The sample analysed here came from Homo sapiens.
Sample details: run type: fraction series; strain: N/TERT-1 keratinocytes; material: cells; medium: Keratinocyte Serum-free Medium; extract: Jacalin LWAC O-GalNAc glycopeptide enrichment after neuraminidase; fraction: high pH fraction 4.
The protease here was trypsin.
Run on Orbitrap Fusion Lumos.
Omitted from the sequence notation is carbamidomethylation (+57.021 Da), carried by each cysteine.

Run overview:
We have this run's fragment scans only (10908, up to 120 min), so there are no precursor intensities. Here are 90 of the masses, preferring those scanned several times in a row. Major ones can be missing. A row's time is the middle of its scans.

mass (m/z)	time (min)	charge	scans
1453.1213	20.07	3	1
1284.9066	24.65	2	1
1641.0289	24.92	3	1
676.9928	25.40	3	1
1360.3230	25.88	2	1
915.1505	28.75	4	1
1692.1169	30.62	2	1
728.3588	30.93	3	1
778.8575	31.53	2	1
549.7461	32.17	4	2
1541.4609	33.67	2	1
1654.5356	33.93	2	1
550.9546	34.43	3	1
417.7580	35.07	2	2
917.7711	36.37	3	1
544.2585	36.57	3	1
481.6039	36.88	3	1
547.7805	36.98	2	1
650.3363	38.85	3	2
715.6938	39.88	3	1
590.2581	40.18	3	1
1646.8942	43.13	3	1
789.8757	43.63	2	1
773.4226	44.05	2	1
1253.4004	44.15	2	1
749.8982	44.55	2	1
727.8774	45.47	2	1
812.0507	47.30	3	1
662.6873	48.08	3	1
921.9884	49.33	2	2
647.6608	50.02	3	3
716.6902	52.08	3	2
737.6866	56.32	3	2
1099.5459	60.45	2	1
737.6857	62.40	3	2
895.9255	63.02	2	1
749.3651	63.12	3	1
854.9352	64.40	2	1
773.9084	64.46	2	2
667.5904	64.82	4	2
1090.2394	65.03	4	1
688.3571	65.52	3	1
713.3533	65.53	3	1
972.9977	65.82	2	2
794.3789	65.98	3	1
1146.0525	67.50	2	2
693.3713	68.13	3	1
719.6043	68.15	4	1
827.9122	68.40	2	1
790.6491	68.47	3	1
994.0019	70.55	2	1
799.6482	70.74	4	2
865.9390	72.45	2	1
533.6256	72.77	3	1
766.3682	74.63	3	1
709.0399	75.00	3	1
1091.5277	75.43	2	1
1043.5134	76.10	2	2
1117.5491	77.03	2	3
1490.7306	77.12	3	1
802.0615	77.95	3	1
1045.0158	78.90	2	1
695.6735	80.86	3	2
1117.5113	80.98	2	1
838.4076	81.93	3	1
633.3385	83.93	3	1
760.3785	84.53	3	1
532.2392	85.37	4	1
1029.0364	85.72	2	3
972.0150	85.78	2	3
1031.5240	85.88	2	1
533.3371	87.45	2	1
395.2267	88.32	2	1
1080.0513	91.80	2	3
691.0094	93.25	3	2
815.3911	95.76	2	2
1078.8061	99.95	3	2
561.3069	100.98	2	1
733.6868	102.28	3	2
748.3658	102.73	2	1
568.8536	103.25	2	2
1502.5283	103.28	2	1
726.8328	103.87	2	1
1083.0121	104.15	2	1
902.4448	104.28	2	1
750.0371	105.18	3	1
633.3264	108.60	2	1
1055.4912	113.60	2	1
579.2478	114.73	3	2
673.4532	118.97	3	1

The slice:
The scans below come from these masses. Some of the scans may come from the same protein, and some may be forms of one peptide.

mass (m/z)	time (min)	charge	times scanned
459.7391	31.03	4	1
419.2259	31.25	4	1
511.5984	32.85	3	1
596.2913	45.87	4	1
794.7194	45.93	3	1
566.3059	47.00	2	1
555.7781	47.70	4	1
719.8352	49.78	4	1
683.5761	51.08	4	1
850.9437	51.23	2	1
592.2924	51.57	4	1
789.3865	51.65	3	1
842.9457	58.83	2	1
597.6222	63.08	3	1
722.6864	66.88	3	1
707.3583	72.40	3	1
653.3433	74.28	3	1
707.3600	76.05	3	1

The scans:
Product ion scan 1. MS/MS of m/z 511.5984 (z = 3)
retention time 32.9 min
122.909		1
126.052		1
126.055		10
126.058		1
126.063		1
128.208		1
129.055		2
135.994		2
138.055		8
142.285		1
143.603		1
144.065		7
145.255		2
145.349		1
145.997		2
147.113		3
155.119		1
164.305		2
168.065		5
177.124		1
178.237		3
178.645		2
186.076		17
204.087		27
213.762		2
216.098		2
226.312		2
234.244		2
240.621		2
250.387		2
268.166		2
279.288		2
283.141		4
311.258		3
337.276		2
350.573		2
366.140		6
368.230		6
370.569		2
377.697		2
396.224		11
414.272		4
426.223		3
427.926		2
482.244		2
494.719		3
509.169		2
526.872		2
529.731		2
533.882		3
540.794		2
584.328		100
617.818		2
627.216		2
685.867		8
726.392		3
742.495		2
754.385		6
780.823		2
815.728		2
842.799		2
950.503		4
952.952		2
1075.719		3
Peak labels: -
Peptide: no peptide assigned

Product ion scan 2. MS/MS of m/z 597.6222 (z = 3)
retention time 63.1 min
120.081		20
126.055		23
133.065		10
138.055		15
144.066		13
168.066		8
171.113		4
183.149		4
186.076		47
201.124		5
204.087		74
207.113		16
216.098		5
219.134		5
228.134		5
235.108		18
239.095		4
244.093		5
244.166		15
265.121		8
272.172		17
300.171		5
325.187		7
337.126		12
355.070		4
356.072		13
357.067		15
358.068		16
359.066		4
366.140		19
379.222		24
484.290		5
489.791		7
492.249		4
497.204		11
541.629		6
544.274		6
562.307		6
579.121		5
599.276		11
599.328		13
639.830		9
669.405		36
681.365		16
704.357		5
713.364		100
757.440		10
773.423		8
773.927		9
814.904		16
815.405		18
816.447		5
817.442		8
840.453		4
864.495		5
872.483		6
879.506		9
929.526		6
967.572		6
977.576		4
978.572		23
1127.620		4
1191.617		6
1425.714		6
Peak labels: 713.364 = Y0 2+; 204.087 = HexNAc oxonium; 186.076 = HexNAc-H2O oxonium; 669.405 = y6; 120.081 = F immonium; 366.140 = HexHexNAc oxonium; 815.405 = Y1 2+ isotope; 235.108 = b2; 207.113 = a2; 814.904 = Y1 2+; 244.166 = y2; 138.055 = HexNAc fragment oxonium; 144.066 = HexNAc fragment oxonium; 497.204 = b4; 639.830 = y11 2+; 168.066 = HexNAc-2H2O oxonium; 1191.617 = y10; 1425.714 = Y0; 929.526 = y8; 816.447 = y7; 1127.620 = y10-CH4SO
Peptide: FSFDIM[Oxidation]PTARPK with O-linked sugar of composition HexNAc1Hex1 (+365.132 Da) (unlocalised)
Chance of being right: 0.90
Protein: Reticulon-4 receptor-like 1 (RTN4RL1, Q86UN2)

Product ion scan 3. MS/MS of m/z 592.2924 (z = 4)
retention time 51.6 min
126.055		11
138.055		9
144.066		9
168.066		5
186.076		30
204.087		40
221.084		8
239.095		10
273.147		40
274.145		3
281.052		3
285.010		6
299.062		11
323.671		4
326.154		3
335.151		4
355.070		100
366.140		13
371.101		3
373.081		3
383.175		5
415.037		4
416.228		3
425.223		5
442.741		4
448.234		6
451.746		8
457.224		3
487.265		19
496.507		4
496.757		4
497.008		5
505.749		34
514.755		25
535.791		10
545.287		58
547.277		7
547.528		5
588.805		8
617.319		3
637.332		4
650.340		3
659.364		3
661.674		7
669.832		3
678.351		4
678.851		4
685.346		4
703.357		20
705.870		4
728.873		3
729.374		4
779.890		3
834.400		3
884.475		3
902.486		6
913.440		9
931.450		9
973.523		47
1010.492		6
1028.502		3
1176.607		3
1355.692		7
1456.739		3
Peak labels: -
Peptide: not identified

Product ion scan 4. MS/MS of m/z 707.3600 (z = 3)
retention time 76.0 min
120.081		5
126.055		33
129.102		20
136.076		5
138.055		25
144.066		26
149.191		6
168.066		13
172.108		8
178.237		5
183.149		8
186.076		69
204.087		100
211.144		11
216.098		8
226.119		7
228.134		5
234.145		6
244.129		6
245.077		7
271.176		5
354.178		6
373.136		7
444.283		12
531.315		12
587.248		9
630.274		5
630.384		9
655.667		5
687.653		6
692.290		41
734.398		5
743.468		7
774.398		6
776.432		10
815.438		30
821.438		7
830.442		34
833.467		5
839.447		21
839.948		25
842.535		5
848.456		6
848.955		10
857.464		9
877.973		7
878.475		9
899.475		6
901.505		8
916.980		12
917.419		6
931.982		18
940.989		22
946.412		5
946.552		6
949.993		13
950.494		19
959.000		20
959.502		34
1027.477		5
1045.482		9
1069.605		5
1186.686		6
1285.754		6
Peak labels: 204.087 = HexNAc oxonium; 186.076 = HexNAc-H2O oxonium; 144.066 = HexNAc fragment oxonium; 138.055 = HexNAc fragment oxonium; 129.102 = y1-H2O; 168.066 = HexNAc-2H2O oxonium; 531.315 = y5; 444.283 = y4; 776.432 = Y0 2+; 878.475 = Y1 2+ isotope; 630.384 = y6; 877.973 = Y1 2+; 743.468 = y7; 1186.686 = y11; 1285.754 = y12; 234.145 = y2; 842.535 = y8
Peptide: HEVTGWVLVSPLSK with O-linked sugar of composition HexNAc2Hex1 (+568.212 Da) (unlocalised)
Chance of being right: 0.90
Protein: Insulin-like growth factor-binding protein 7 (IGFBP7, Q16270)

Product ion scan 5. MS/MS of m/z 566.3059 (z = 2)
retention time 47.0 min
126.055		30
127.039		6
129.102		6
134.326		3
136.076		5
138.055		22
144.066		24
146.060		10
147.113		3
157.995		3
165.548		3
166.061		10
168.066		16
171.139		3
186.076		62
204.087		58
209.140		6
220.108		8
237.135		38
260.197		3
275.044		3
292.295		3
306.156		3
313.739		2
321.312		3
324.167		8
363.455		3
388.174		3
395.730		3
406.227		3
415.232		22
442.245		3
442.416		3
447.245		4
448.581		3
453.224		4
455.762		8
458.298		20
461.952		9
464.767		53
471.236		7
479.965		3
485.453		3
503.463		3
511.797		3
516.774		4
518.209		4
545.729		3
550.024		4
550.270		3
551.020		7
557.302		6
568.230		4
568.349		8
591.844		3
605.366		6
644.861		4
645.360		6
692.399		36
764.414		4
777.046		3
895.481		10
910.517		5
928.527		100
Peak labels: 928.527 = Y0; 186.076 = HexNAc-H2O oxonium; 204.087 = HexNAc oxonium; 464.767 = Y0 2+; 237.135 = b2; 692.399 = y6; 144.066 = HexNAc fragment oxonium; 138.055 = HexNAc fragment oxonium; 415.232 = y7 2+; 458.298 = y4; 168.066 = HexNAc-2H2O oxonium; 324.167 = b3; 471.236 = b4; 605.366 = y5; 209.140 = a2; 129.102 = y1-H2O; 764.414 = b7-H2O; 453.224 = b4-H2O; 147.113 = y1; 406.227 = y7-H2O 2+; 306.156 = b3-H2O; 260.197 = y2
Peptide: VHSFPTLK, carrying O-linked sugar of composition HexNAc1 (+203.079 Da) at an undetermined site
Chance of being right: 0.90
Protein: Protein disulfide-isomerase (P4HB, P07237)

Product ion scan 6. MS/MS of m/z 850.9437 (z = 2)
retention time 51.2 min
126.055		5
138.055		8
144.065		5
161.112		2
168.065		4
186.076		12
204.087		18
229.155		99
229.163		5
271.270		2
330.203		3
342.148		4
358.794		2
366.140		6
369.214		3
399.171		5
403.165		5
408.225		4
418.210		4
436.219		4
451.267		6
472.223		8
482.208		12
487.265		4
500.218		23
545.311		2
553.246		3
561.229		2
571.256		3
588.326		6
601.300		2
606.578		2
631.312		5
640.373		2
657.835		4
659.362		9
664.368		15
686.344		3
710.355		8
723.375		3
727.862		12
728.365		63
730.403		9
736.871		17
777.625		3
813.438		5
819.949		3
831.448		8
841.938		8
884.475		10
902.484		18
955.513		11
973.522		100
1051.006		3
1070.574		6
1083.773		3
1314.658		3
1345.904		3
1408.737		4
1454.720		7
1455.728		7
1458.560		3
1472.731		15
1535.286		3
Peak labels: 973.522 = b10; 229.155 = y2; 728.365 = y7; 500.218 = internal PPM[Oxidation]GT; 902.484 = b9; 736.871 = b15 2+; 1472.731 = b15; 664.368 = y7-CH4SO; 727.862 = b15-H2O 2+; 955.513 = b10-H2O; 884.475 = b9-H2O; 659.362 = b6; 730.403 = b7; 831.448 = b8; 841.938 = p-H2O 2+; 710.355 = y7-H2O; 1455.728 = b15-H2O isotope; 1454.720 = b15-H2O; 451.267 = b4; 588.326 = b5; 1070.574 = b11; 399.171 = internal PPM[Oxidation]G; 813.438 = b8-H2O; 403.165 = internal PM[Oxidation]GT; 631.312 = y6; 1408.737 = b15-CH4SO; 487.265 = b10 2+; 342.148 = internal PPM[Oxidation]; 657.835 = b13 2+; 369.214 = y4-H2O; 330.203 = y3; 1314.658 = b13; 686.344 = b14 2+
Peptide: LSLHHAATAAPPM[Oxidation]GTPL
Chance of being right: 0.95
Protein: Xylosyltransferase 2 (XYLT2, Q9H1B5)

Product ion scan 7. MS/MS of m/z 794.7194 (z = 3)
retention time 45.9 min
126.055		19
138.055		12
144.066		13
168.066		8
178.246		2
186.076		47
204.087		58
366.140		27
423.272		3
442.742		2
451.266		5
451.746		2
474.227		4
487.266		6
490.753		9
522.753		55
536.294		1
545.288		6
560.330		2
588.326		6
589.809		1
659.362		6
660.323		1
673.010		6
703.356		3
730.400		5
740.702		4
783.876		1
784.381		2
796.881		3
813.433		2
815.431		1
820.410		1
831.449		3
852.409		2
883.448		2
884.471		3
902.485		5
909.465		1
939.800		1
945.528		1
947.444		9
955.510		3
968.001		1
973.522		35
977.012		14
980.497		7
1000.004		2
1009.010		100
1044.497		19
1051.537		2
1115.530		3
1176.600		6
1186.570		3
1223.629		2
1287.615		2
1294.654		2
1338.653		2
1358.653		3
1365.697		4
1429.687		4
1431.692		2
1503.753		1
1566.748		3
Peak labels: 1009.010 = Y0 2+; 204.087 = HexNAc oxonium; 522.753 = y9 2+; 186.076 = HexNAc-H2O oxonium; 973.522 = b10; 366.140 = HexHexNAc oxonium; 1044.497 = y9; 144.066 = HexNAc fragment oxonium; 138.055 = HexNAc fragment oxonium; 490.753 = y9-CH4SO 2+; 947.444 = y8; 168.066 = HexNAc-2H2O oxonium; 980.497 = y9-CH4SO; 659.362 = b6; 545.288 = y4; 588.326 = b5; 487.266 = b10 2+; 673.010 = Y0 3+; 902.485 = b9; 451.266 = b4; 730.400 = b7; 474.227 = y8 2+; 1365.697 = y14-CH4SO; 1429.687 = y14; 740.702 = Y1 3+; 703.356 = y6; 423.272 = a4; 1566.748 = y15; 1115.530 = y10; 831.449 = b8; 884.471 = b9-H2O; 1358.653 = y13; 1186.570 = y11; 955.510 = b10-H2O; 883.448 = y8-CH4SO; 1287.615 = y12; 1294.654 = y13-CH4SO; 560.330 = a5; 784.381 = y15 2+ isotope; 442.742 = b9-H2O 2+; 813.433 = b8-H2O; 451.746 = b9 2+; 852.409 = y16 2+; 1051.537 = y10-CH4SO; 783.876 = y15 2+; 945.528 = a10; 820.410 = y16-CH4SO 2+
Peptide: LSLHHAATAAPPM[Oxidation]GTPLCR, carrying O-linked sugar of composition HexNAc1Hex1 (+365.132 Da) at an undetermined site
Chance of being right: 0.90
Protein: Xylosyltransferase 2 (XYLT2, Q9H1B5)

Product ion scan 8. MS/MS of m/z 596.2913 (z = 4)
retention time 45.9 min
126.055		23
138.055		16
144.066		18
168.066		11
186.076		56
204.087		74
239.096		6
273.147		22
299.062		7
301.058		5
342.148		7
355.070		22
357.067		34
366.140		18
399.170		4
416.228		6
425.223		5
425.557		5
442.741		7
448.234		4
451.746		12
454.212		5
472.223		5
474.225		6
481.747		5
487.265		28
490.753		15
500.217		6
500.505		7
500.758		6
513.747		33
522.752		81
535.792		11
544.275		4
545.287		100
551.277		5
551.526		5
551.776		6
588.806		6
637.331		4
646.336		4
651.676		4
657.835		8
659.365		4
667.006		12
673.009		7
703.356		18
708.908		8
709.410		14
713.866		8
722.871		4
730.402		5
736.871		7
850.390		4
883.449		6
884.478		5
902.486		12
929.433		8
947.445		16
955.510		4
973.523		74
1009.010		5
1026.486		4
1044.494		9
Peak labels: 545.287 = y4; 522.752 = y9 2+; 973.523 = b10; 204.087 = HexNAc oxonium; 186.076 = HexNAc-H2O oxonium; 513.747 = y9-H2O 2+; 487.265 = b10 2+; 273.147 = y4 2+; 366.140 = HexHexNAc oxonium; 144.066 = HexNAc fragment oxonium; 703.356 = y6; 138.055 = HexNAc fragment oxonium; 947.445 = y8; 490.753 = y9-CH4SO 2+; 902.486 = b9; 451.746 = b9 2+; 168.066 = HexNAc-2H2O oxonium; 535.792 = b11 2+; 1044.494 = y9; 657.835 = b13 2+; 929.433 = y8-H2O; 342.148 = internal PPM[Oxidation]; 736.871 = b15 2+; 442.741 = b9-H2O 2+; 673.009 = Y0 3+; 500.217 = internal PPM[Oxidation]GT; 416.228 = b8 2+; 474.225 = y8 2+; 883.449 = y8-CH4SO; 884.478 = b9-H2O; 730.402 = b7; 472.223 = internal TPLC; 1009.010 = Y0 2+; 659.365 = b6; 448.234 = y3; 1026.486 = y9-H2O; 646.336 = y5; 955.510 = b10-H2O; 399.170 = internal PPM[Oxidation]G; 850.390 = y7
Peptide: LSLHHAATAAPPM[Oxidation]GTPLCR + O-linked sugar of composition HexNAc1Hex1 (+365.132 Da) (site open)
Chance of being right: 0.90
Protein: Xylosyltransferase 2 (XYLT2, Q9H1B5)

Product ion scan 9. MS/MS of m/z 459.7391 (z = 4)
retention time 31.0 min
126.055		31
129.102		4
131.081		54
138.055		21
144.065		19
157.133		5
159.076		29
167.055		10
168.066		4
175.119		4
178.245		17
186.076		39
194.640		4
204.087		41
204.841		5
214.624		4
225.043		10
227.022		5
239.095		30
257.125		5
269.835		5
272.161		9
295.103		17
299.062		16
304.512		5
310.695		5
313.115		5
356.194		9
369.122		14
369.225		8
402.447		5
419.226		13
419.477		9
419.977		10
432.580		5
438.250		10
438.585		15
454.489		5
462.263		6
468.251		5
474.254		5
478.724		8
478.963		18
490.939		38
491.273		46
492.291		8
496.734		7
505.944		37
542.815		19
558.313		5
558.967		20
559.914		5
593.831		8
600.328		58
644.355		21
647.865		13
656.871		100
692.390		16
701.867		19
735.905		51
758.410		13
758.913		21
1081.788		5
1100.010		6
Peak labels: 656.871 = y12 2+; 600.328 = b12 2+; 131.081 = a2; 735.905 = Y0 2+; 491.273 = Y0 3+ isotope; 204.087 = HexNAc oxonium; 186.076 = HexNAc-H2O oxonium; 490.939 = Y0 3+; 159.076 = b2; 138.055 = HexNAc fragment oxonium; 144.065 = HexNAc fragment oxonium; 542.815 = y10 2+; 692.390 = y13 2+; 438.585 = y12 3+ isotope; 647.865 = y12-H2O 2+; 419.226 = Y1 4+; 438.250 = y12 3+; 419.477 = Y1 4+ isotope; 272.161 = b3; 369.225 = y3; 492.291 = y9 2+; 175.119 = y1; 168.066 = HexNAc-2H2O oxonium
Peptide: SALDTAARSTKPPR and O-linked sugar of composition HexNAc1Hex1 (+365.132 Da), position not fixed by the fragments
Chance of being right: 0.90
Protein: Protein FAM3C (FAM3C, Q92520)

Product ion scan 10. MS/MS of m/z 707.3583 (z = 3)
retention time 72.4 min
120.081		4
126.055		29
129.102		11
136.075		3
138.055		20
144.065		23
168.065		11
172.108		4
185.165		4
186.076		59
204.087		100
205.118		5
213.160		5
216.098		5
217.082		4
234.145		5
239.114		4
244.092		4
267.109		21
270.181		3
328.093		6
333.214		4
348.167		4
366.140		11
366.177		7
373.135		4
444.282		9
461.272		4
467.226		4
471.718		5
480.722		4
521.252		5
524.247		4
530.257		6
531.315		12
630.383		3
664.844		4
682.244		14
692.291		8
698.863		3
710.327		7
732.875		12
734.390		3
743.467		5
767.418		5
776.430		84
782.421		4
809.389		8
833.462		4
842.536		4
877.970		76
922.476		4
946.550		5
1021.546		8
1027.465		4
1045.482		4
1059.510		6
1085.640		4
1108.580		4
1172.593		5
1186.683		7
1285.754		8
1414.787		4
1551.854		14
Peak labels: 204.087 = HexNAc oxonium; 776.430 = Y0 2+; 877.970 = Y1 2+; 186.076 = HexNAc-H2O oxonium; 144.065 = HexNAc fragment oxonium; 267.109 = b2; 138.055 = HexNAc fragment oxonium; 1551.854 = Y0; 531.315 = y5; 366.140 = HexHexNAc oxonium; 168.065 = HexNAc-2H2O oxonium; 129.102 = y1-H2O; 444.282 = y4; 1021.546 = b9; 1285.754 = y12; 809.389 = b7; 366.177 = b3; 710.327 = b6; 1186.683 = y11; 743.467 = y7; 234.145 = y2; 213.160 = internal VL; 185.165 = internal VL-CO; 239.114 = a2; 922.476 = b8; 467.226 = b4; 1108.580 = b10; 524.247 = b5; 842.536 = y8; 348.167 = b3-H2O; 1414.787 = y13; 1085.640 = y10; 630.383 = y6
Peptide: HEVTGWVLVSPLSK with O-linked sugar of composition HexNAc2Hex1 (+568.212 Da); the site is not settled
Chance of being right: 0.90
Protein: Insulin-like growth factor-binding protein 7 (IGFBP7, Q16270)

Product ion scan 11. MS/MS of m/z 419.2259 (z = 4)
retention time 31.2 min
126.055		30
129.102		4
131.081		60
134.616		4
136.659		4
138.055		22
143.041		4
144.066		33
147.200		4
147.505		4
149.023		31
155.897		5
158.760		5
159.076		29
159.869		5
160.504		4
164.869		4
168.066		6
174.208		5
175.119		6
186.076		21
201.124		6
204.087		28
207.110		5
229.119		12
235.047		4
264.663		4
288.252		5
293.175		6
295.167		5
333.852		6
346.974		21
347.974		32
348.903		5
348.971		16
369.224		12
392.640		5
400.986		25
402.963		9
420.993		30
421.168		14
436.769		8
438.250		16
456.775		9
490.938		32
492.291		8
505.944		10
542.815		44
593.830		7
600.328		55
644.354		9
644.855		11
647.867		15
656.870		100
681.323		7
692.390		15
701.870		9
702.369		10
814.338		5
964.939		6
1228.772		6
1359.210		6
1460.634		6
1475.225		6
Peak labels: 656.870 = y12 2+; 131.081 = a2; 600.328 = b12 2+; 542.815 = y10 2+; 144.066 = HexNAc fragment oxonium; 490.938 = Y0 3+; 159.076 = b2; 204.087 = HexNAc oxonium; 138.055 = HexNAc fragment oxonium; 186.076 = HexNAc-H2O oxonium; 438.250 = y12 3+; 692.390 = y13 2+; 647.867 = y12-H2O 2+; 369.224 = y3; 229.119 = internal LD; 456.775 = y8 2+; 492.291 = y9 2+; 168.066 = HexNAc-2H2O oxonium; 201.124 = internal LD-CO; 175.119 = y1
Peptide: SALDTAARSTKPPR, carrying O-linked sugar of composition HexNAc1 (+203.079 Da) at an undetermined site
Chance of being right: 0.90
Protein: Protein FAM3C (FAM3C, Q92520)

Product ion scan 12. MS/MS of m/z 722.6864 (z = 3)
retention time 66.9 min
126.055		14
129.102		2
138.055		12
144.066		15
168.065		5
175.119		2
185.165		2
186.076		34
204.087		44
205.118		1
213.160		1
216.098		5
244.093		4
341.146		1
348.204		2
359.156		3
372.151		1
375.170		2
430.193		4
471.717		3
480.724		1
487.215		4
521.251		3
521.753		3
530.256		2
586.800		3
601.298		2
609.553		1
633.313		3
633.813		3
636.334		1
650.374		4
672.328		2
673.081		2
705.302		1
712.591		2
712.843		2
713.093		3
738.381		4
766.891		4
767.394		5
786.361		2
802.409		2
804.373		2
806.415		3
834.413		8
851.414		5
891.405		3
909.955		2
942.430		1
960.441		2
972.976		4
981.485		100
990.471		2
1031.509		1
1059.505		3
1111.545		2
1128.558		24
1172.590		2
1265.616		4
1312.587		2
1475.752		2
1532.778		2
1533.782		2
Peak labels: -
Peptide: unidentified

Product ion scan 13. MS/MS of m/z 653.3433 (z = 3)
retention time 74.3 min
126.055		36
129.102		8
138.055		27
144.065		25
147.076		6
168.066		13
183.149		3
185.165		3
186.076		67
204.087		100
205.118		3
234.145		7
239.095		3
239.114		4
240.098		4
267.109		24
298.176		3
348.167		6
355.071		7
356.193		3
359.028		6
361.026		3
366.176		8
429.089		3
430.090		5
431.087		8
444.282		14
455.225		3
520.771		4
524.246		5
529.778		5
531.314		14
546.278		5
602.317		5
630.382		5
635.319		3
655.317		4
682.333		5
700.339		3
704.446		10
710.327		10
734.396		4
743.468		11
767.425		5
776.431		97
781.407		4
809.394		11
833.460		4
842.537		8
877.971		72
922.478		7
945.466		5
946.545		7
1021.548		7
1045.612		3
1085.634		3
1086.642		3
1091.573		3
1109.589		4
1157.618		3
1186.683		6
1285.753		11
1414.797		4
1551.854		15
Peak labels: 204.087 = HexNAc oxonium; 776.431 = Y0 2+; 877.971 = Y1 2+; 186.076 = HexNAc-H2O oxonium; 138.055 = HexNAc fragment oxonium; 144.065 = HexNAc fragment oxonium; 267.109 = b2; 1551.854 = Y0; 531.314 = y5; 444.282 = y4; 168.066 = HexNAc-2H2O oxonium; 809.394 = b7; 743.468 = y7; 1285.753 = y12; 710.327 = b6; 129.102 = y1-H2O; 366.176 = b3; 842.537 = y8; 922.478 = b8; 1021.548 = b9; 234.145 = y2; 348.167 = b3-H2O; 1186.683 = y11; 630.382 = y6; 524.246 = b5; 682.333 = a6; 1414.797 = y13; 239.114 = a2; 298.176 = internal SPL; 1086.642 = y10 isotope; 1085.634 = y10
Peptide: HEVTGWVLVSPLSK + O-linked sugar of composition HexNAc2 (+406.159 Da) (site open)
Chance of being right: 0.90
Protein: Insulin-like growth factor-binding protein 7 (IGFBP7, Q16270)

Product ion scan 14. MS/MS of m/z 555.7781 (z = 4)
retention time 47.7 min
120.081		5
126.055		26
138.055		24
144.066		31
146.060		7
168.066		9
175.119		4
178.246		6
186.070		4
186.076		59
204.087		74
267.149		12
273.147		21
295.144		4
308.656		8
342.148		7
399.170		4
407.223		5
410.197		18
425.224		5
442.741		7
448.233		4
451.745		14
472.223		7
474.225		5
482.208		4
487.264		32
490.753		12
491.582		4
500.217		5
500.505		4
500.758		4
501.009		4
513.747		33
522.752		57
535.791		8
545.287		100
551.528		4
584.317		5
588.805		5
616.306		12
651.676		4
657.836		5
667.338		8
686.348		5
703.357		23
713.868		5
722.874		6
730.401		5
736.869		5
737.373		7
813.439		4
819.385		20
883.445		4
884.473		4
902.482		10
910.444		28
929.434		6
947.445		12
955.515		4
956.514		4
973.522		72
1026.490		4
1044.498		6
Peak labels: -
Peptide: unknown

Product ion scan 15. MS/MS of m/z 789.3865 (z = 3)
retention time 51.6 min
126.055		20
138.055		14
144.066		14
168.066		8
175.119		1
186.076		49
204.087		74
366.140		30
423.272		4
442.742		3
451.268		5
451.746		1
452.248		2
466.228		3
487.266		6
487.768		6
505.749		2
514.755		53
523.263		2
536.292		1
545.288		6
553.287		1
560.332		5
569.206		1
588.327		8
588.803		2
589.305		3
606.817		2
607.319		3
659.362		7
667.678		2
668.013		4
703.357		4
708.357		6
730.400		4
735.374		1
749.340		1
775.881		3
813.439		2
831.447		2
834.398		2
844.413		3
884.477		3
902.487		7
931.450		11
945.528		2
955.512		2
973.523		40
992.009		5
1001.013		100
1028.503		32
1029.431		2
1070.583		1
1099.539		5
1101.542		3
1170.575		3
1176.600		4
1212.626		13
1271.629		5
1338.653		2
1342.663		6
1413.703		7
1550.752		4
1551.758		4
Peak labels: 1001.013 = Y0 2+; 204.087 = HexNAc oxonium; 514.755 = y9 2+; 186.076 = HexNAc-H2O oxonium; 973.523 = b10; 1028.503 = y9; 366.140 = HexHexNAc oxonium; 138.055 = HexNAc fragment oxonium; 144.066 = HexNAc fragment oxonium; 931.450 = y8; 588.327 = b5; 168.066 = HexNAc-2H2O oxonium; 1413.703 = y14; 659.362 = b6; 902.487 = b9; 545.288 = y4; 1342.663 = y13; 487.768 = b10 2+ isotope; 487.266 = b10 2+; 1271.629 = y12; 1099.539 = y10; 560.332 = a5; 451.268 = b4; 1551.758 = y15 isotope; 423.272 = a4; 730.400 = b7; 1550.752 = y15; 703.357 = y6; 668.013 = Y0 3+ isotope; 1170.575 = y11; 466.228 = y8 2+; 844.413 = y16 2+; 884.477 = b9-H2O; 775.881 = y15 2+; 442.742 = b9-H2O 2+; 955.512 = b10-H2O; 667.678 = Y0 3+; 831.447 = b8; 834.398 = y7; 813.439 = b8-H2O; 945.528 = a10; 505.749 = y9-H2O 2+; 1070.583 = b11; 735.374 = Y1 3+; 175.119 = y1; 451.746 = b9 2+
Peptide: LSLHHAATAAPPMGTPLCR with O-linked sugar of composition HexNAc1Hex1 (+365.132 Da) (unlocalised)
Chance of being right: 0.90
Protein: Xylosyltransferase 2 (XYLT2, Q9H1B5)

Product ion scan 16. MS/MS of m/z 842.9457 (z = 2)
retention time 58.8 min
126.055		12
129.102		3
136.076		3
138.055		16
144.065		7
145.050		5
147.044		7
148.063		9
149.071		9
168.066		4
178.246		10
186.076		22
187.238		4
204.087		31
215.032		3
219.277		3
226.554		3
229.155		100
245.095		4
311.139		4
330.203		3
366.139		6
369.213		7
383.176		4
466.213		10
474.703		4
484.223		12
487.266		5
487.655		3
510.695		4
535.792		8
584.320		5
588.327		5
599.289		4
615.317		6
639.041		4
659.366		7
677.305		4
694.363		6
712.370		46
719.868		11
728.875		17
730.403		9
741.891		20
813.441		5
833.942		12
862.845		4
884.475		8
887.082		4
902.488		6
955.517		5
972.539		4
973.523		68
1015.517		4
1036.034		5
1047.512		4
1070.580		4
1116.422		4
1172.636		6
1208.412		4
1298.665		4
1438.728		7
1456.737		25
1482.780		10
Relative to scan 6, this peptide measures about 16.00 Da lighter. Shared peaks include that scan's b6, b7, b9, b10, b10 2+, b11, y2 and y3. Shifted by that mass, divided by the ion's charge: scan 6's b13 to 1298.665, b15 to 1456.737, b15 2+ to 728.875, y6 to 615.317, y7 to 712.370.
Peak labels: 229.155 = y2; 973.523 = b10; 712.370 = y7; 1456.737 = b15; 728.875 = b15 2+; 484.223 = internal PPMGT; 833.942 = p-H2O 2+; 719.868 = b15-H2O 2+; 730.403 = b7; 535.792 = b11 2+; 884.475 = b9-H2O; 1438.728 = b15-H2O; 659.366 = b6; 369.213 = y4-H2O; 694.363 = y7-H2O; 902.488 = b9; 615.317 = y6; 955.517 = b10-H2O; 588.327 = b5; 584.320 = b12 2+; 487.266 = b10 2+; 813.441 = b8-H2O; 383.176 = internal PPMG; 1298.665 = b13; 1070.580 = b11; 330.203 = y3
Peptide: LSLHHAATAAPPMGTPL
Chance of being right: 0.99
Protein: Xylosyltransferase 2 (XYLT2, Q9H1B5)

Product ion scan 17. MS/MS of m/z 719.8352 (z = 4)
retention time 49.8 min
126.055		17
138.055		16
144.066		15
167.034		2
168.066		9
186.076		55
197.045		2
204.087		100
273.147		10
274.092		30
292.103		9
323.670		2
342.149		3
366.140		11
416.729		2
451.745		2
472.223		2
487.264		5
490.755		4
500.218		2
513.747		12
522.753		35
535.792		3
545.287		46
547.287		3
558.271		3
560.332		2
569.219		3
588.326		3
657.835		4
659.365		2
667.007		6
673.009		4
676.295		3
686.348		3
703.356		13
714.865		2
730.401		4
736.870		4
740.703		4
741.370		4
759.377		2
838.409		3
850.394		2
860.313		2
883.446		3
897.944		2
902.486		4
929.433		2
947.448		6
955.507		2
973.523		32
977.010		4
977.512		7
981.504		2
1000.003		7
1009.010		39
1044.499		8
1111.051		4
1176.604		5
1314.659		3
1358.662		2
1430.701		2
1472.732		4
Peak labels: 204.087 = HexNAc oxonium; 186.076 = HexNAc-H2O oxonium; 545.287 = y4; 1009.010 = Y0 2+; 522.753 = y9 2+; 973.523 = b10; 274.092 = NeuAc-H2O oxonium; 138.055 = HexNAc fragment oxonium; 144.066 = HexNAc fragment oxonium; 703.356 = y6; 513.747 = y9-H2O 2+; 366.140 = HexHexNAc oxonium; 273.147 = y4 2+; 168.066 = HexNAc-2H2O oxonium; 292.103 = NeuAc oxonium; 1044.499 = y9; 947.448 = y8; 487.264 = b10 2+; 490.755 = y9-CH4SO 2+; 902.486 = b9; 736.870 = b15 2+; 1472.732 = b15; 673.009 = Y0 3+; 730.401 = b7; 740.703 = Y1 3+; 657.835 = b13 2+; 535.792 = b11 2+; 558.271 = y10 2+; 883.446 = y8-CH4SO; 342.149 = internal PPM[Oxidation]; 1314.659 = b13; 588.326 = b5; 686.348 = b14 2+; 1358.662 = y13; 323.670 = y5 2+; 850.394 = y7; 955.507 = b10-H2O; 659.365 = b6; 451.745 = b9 2+; 560.332 = a5; 500.218 = internal PPM[Oxidation]GT; 472.223 = internal TPLC; 929.433 = y8-H2O
Peptide: LSLHHAATAAPPM[Oxidation]GTPLCR with O-linked sugar of composition HexNAc2Hex1NeuAc1 (+859.307 Da) (unlocalised)
Chance of being right: 0.90
Protein: Xylosyltransferase 2 (XYLT2, Q9H1B5)

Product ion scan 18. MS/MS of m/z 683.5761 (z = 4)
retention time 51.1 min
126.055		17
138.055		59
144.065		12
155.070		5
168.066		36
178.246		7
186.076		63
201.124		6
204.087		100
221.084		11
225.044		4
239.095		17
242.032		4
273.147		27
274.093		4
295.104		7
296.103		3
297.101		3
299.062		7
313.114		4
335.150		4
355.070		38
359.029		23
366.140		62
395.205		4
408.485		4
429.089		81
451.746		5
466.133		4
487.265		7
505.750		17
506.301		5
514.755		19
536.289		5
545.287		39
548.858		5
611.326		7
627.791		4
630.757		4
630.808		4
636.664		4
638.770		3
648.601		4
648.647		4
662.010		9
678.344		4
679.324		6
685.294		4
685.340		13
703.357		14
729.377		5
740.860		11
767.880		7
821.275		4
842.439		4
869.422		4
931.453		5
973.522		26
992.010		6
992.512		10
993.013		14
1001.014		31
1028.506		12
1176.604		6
Peak labels: 204.087 = HexNAc oxonium; 186.076 = HexNAc-H2O oxonium; 366.140 = HexHexNAc oxonium; 138.055 = HexNAc fragment oxonium; 545.287 = y4; 168.066 = HexNAc-2H2O oxonium; 1001.014 = Y0 2+; 273.147 = y4 2+; 973.522 = b10; 514.755 = y9 2+; 505.750 = y9-H2O 2+; 703.357 = y6; 685.340 = y6-H2O; 144.065 = HexNAc fragment oxonium; 1028.506 = y9; 487.265 = b10 2+; 201.124 = b2; 931.453 = y8; 451.746 = b9 2+; 678.344 = b14 2+; 335.150 = y2
Peptide: LSLHHAATAAPPMGTPLCR plus O-linked sugar of composition HexNAc2Hex2 (+730.264 Da), site not determined
Chance of being right: 0.90
Protein: Xylosyltransferase 2 (XYLT2, Q9H1B5)

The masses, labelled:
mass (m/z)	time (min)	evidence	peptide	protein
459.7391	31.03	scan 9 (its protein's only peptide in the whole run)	SALDTAARSTKPPR + O-linked sugar of composition HexNAc1Hex1 (+365.132 Da) (site open)	FAM3C (rests on one peptide)
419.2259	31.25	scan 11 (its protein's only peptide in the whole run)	SALDTAARSTKPPR with O-linked sugar of composition HexNAc1 (+203.079 Da) (unlocalised)	FAM3C (rests on one peptide)
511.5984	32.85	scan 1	no label	-
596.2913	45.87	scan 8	LSLHHAATAAPPM[Oxidation]GTPLCR with O-linked sugar of composition HexNAc1Hex1 (+365.132 Da) (unlocalised)	XYLT2
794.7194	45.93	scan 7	LSLHHAATAAPPM[Oxidation]GTPLCR and O-linked sugar of composition HexNAc1Hex1 (+365.132 Da), position not fixed by the fragments	XYLT2
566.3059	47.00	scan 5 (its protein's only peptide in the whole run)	VHSFPTLK plus O-linked sugar of composition HexNAc1 (+203.079 Da), site not determined	P4HB (rests on one peptide)
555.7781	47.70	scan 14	no label	-
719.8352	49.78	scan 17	LSLHHAATAAPPM[Oxidation]GTPLCR + O-linked sugar of composition HexNAc2Hex1NeuAc1 (+859.307 Da) (site open)	XYLT2
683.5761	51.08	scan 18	LSLHHAATAAPPMGTPLCR and O-linked sugar of composition HexNAc2Hex2 (+730.264 Da), position not fixed by the fragments	XYLT2
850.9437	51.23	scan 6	LSLHHAATAAPPM[Oxidation]GTPL	XYLT2
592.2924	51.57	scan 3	no label	-
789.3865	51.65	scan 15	LSLHHAATAAPPMGTPLCR plus O-linked sugar of composition HexNAc1Hex1 (+365.132 Da), site not determined	XYLT2
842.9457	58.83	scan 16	LSLHHAATAAPPMGTPL	XYLT2
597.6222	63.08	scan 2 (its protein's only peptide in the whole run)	FSFDIM[Oxidation]PTARPK plus O-linked sugar of composition HexNAc1Hex1 (+365.132 Da), site not determined	RTN4RL1 (rests on one peptide)
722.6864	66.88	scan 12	no label	-
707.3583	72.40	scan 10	HEVTGWVLVSPLSK, carrying O-linked sugar of composition HexNAc2Hex1 (+568.212 Da) at an undetermined site	IGFBP7
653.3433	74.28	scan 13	HEVTGWVLVSPLSK and O-linked sugar of composition HexNAc2 (+406.159 Da), position not fixed by the fragments	IGFBP7
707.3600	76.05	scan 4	HEVTGWVLVSPLSK with O-linked sugar of composition HexNAc2Hex1 (+568.212 Da); the site is not settled	IGFBP7

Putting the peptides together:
- Scans 6, 7, 8, 15, 16, 17 and 18: 2 peptides of Xylosyltransferase 2 (XYLT2, Q9H1B5). These scans cover residues 564-582 of its 865 residues.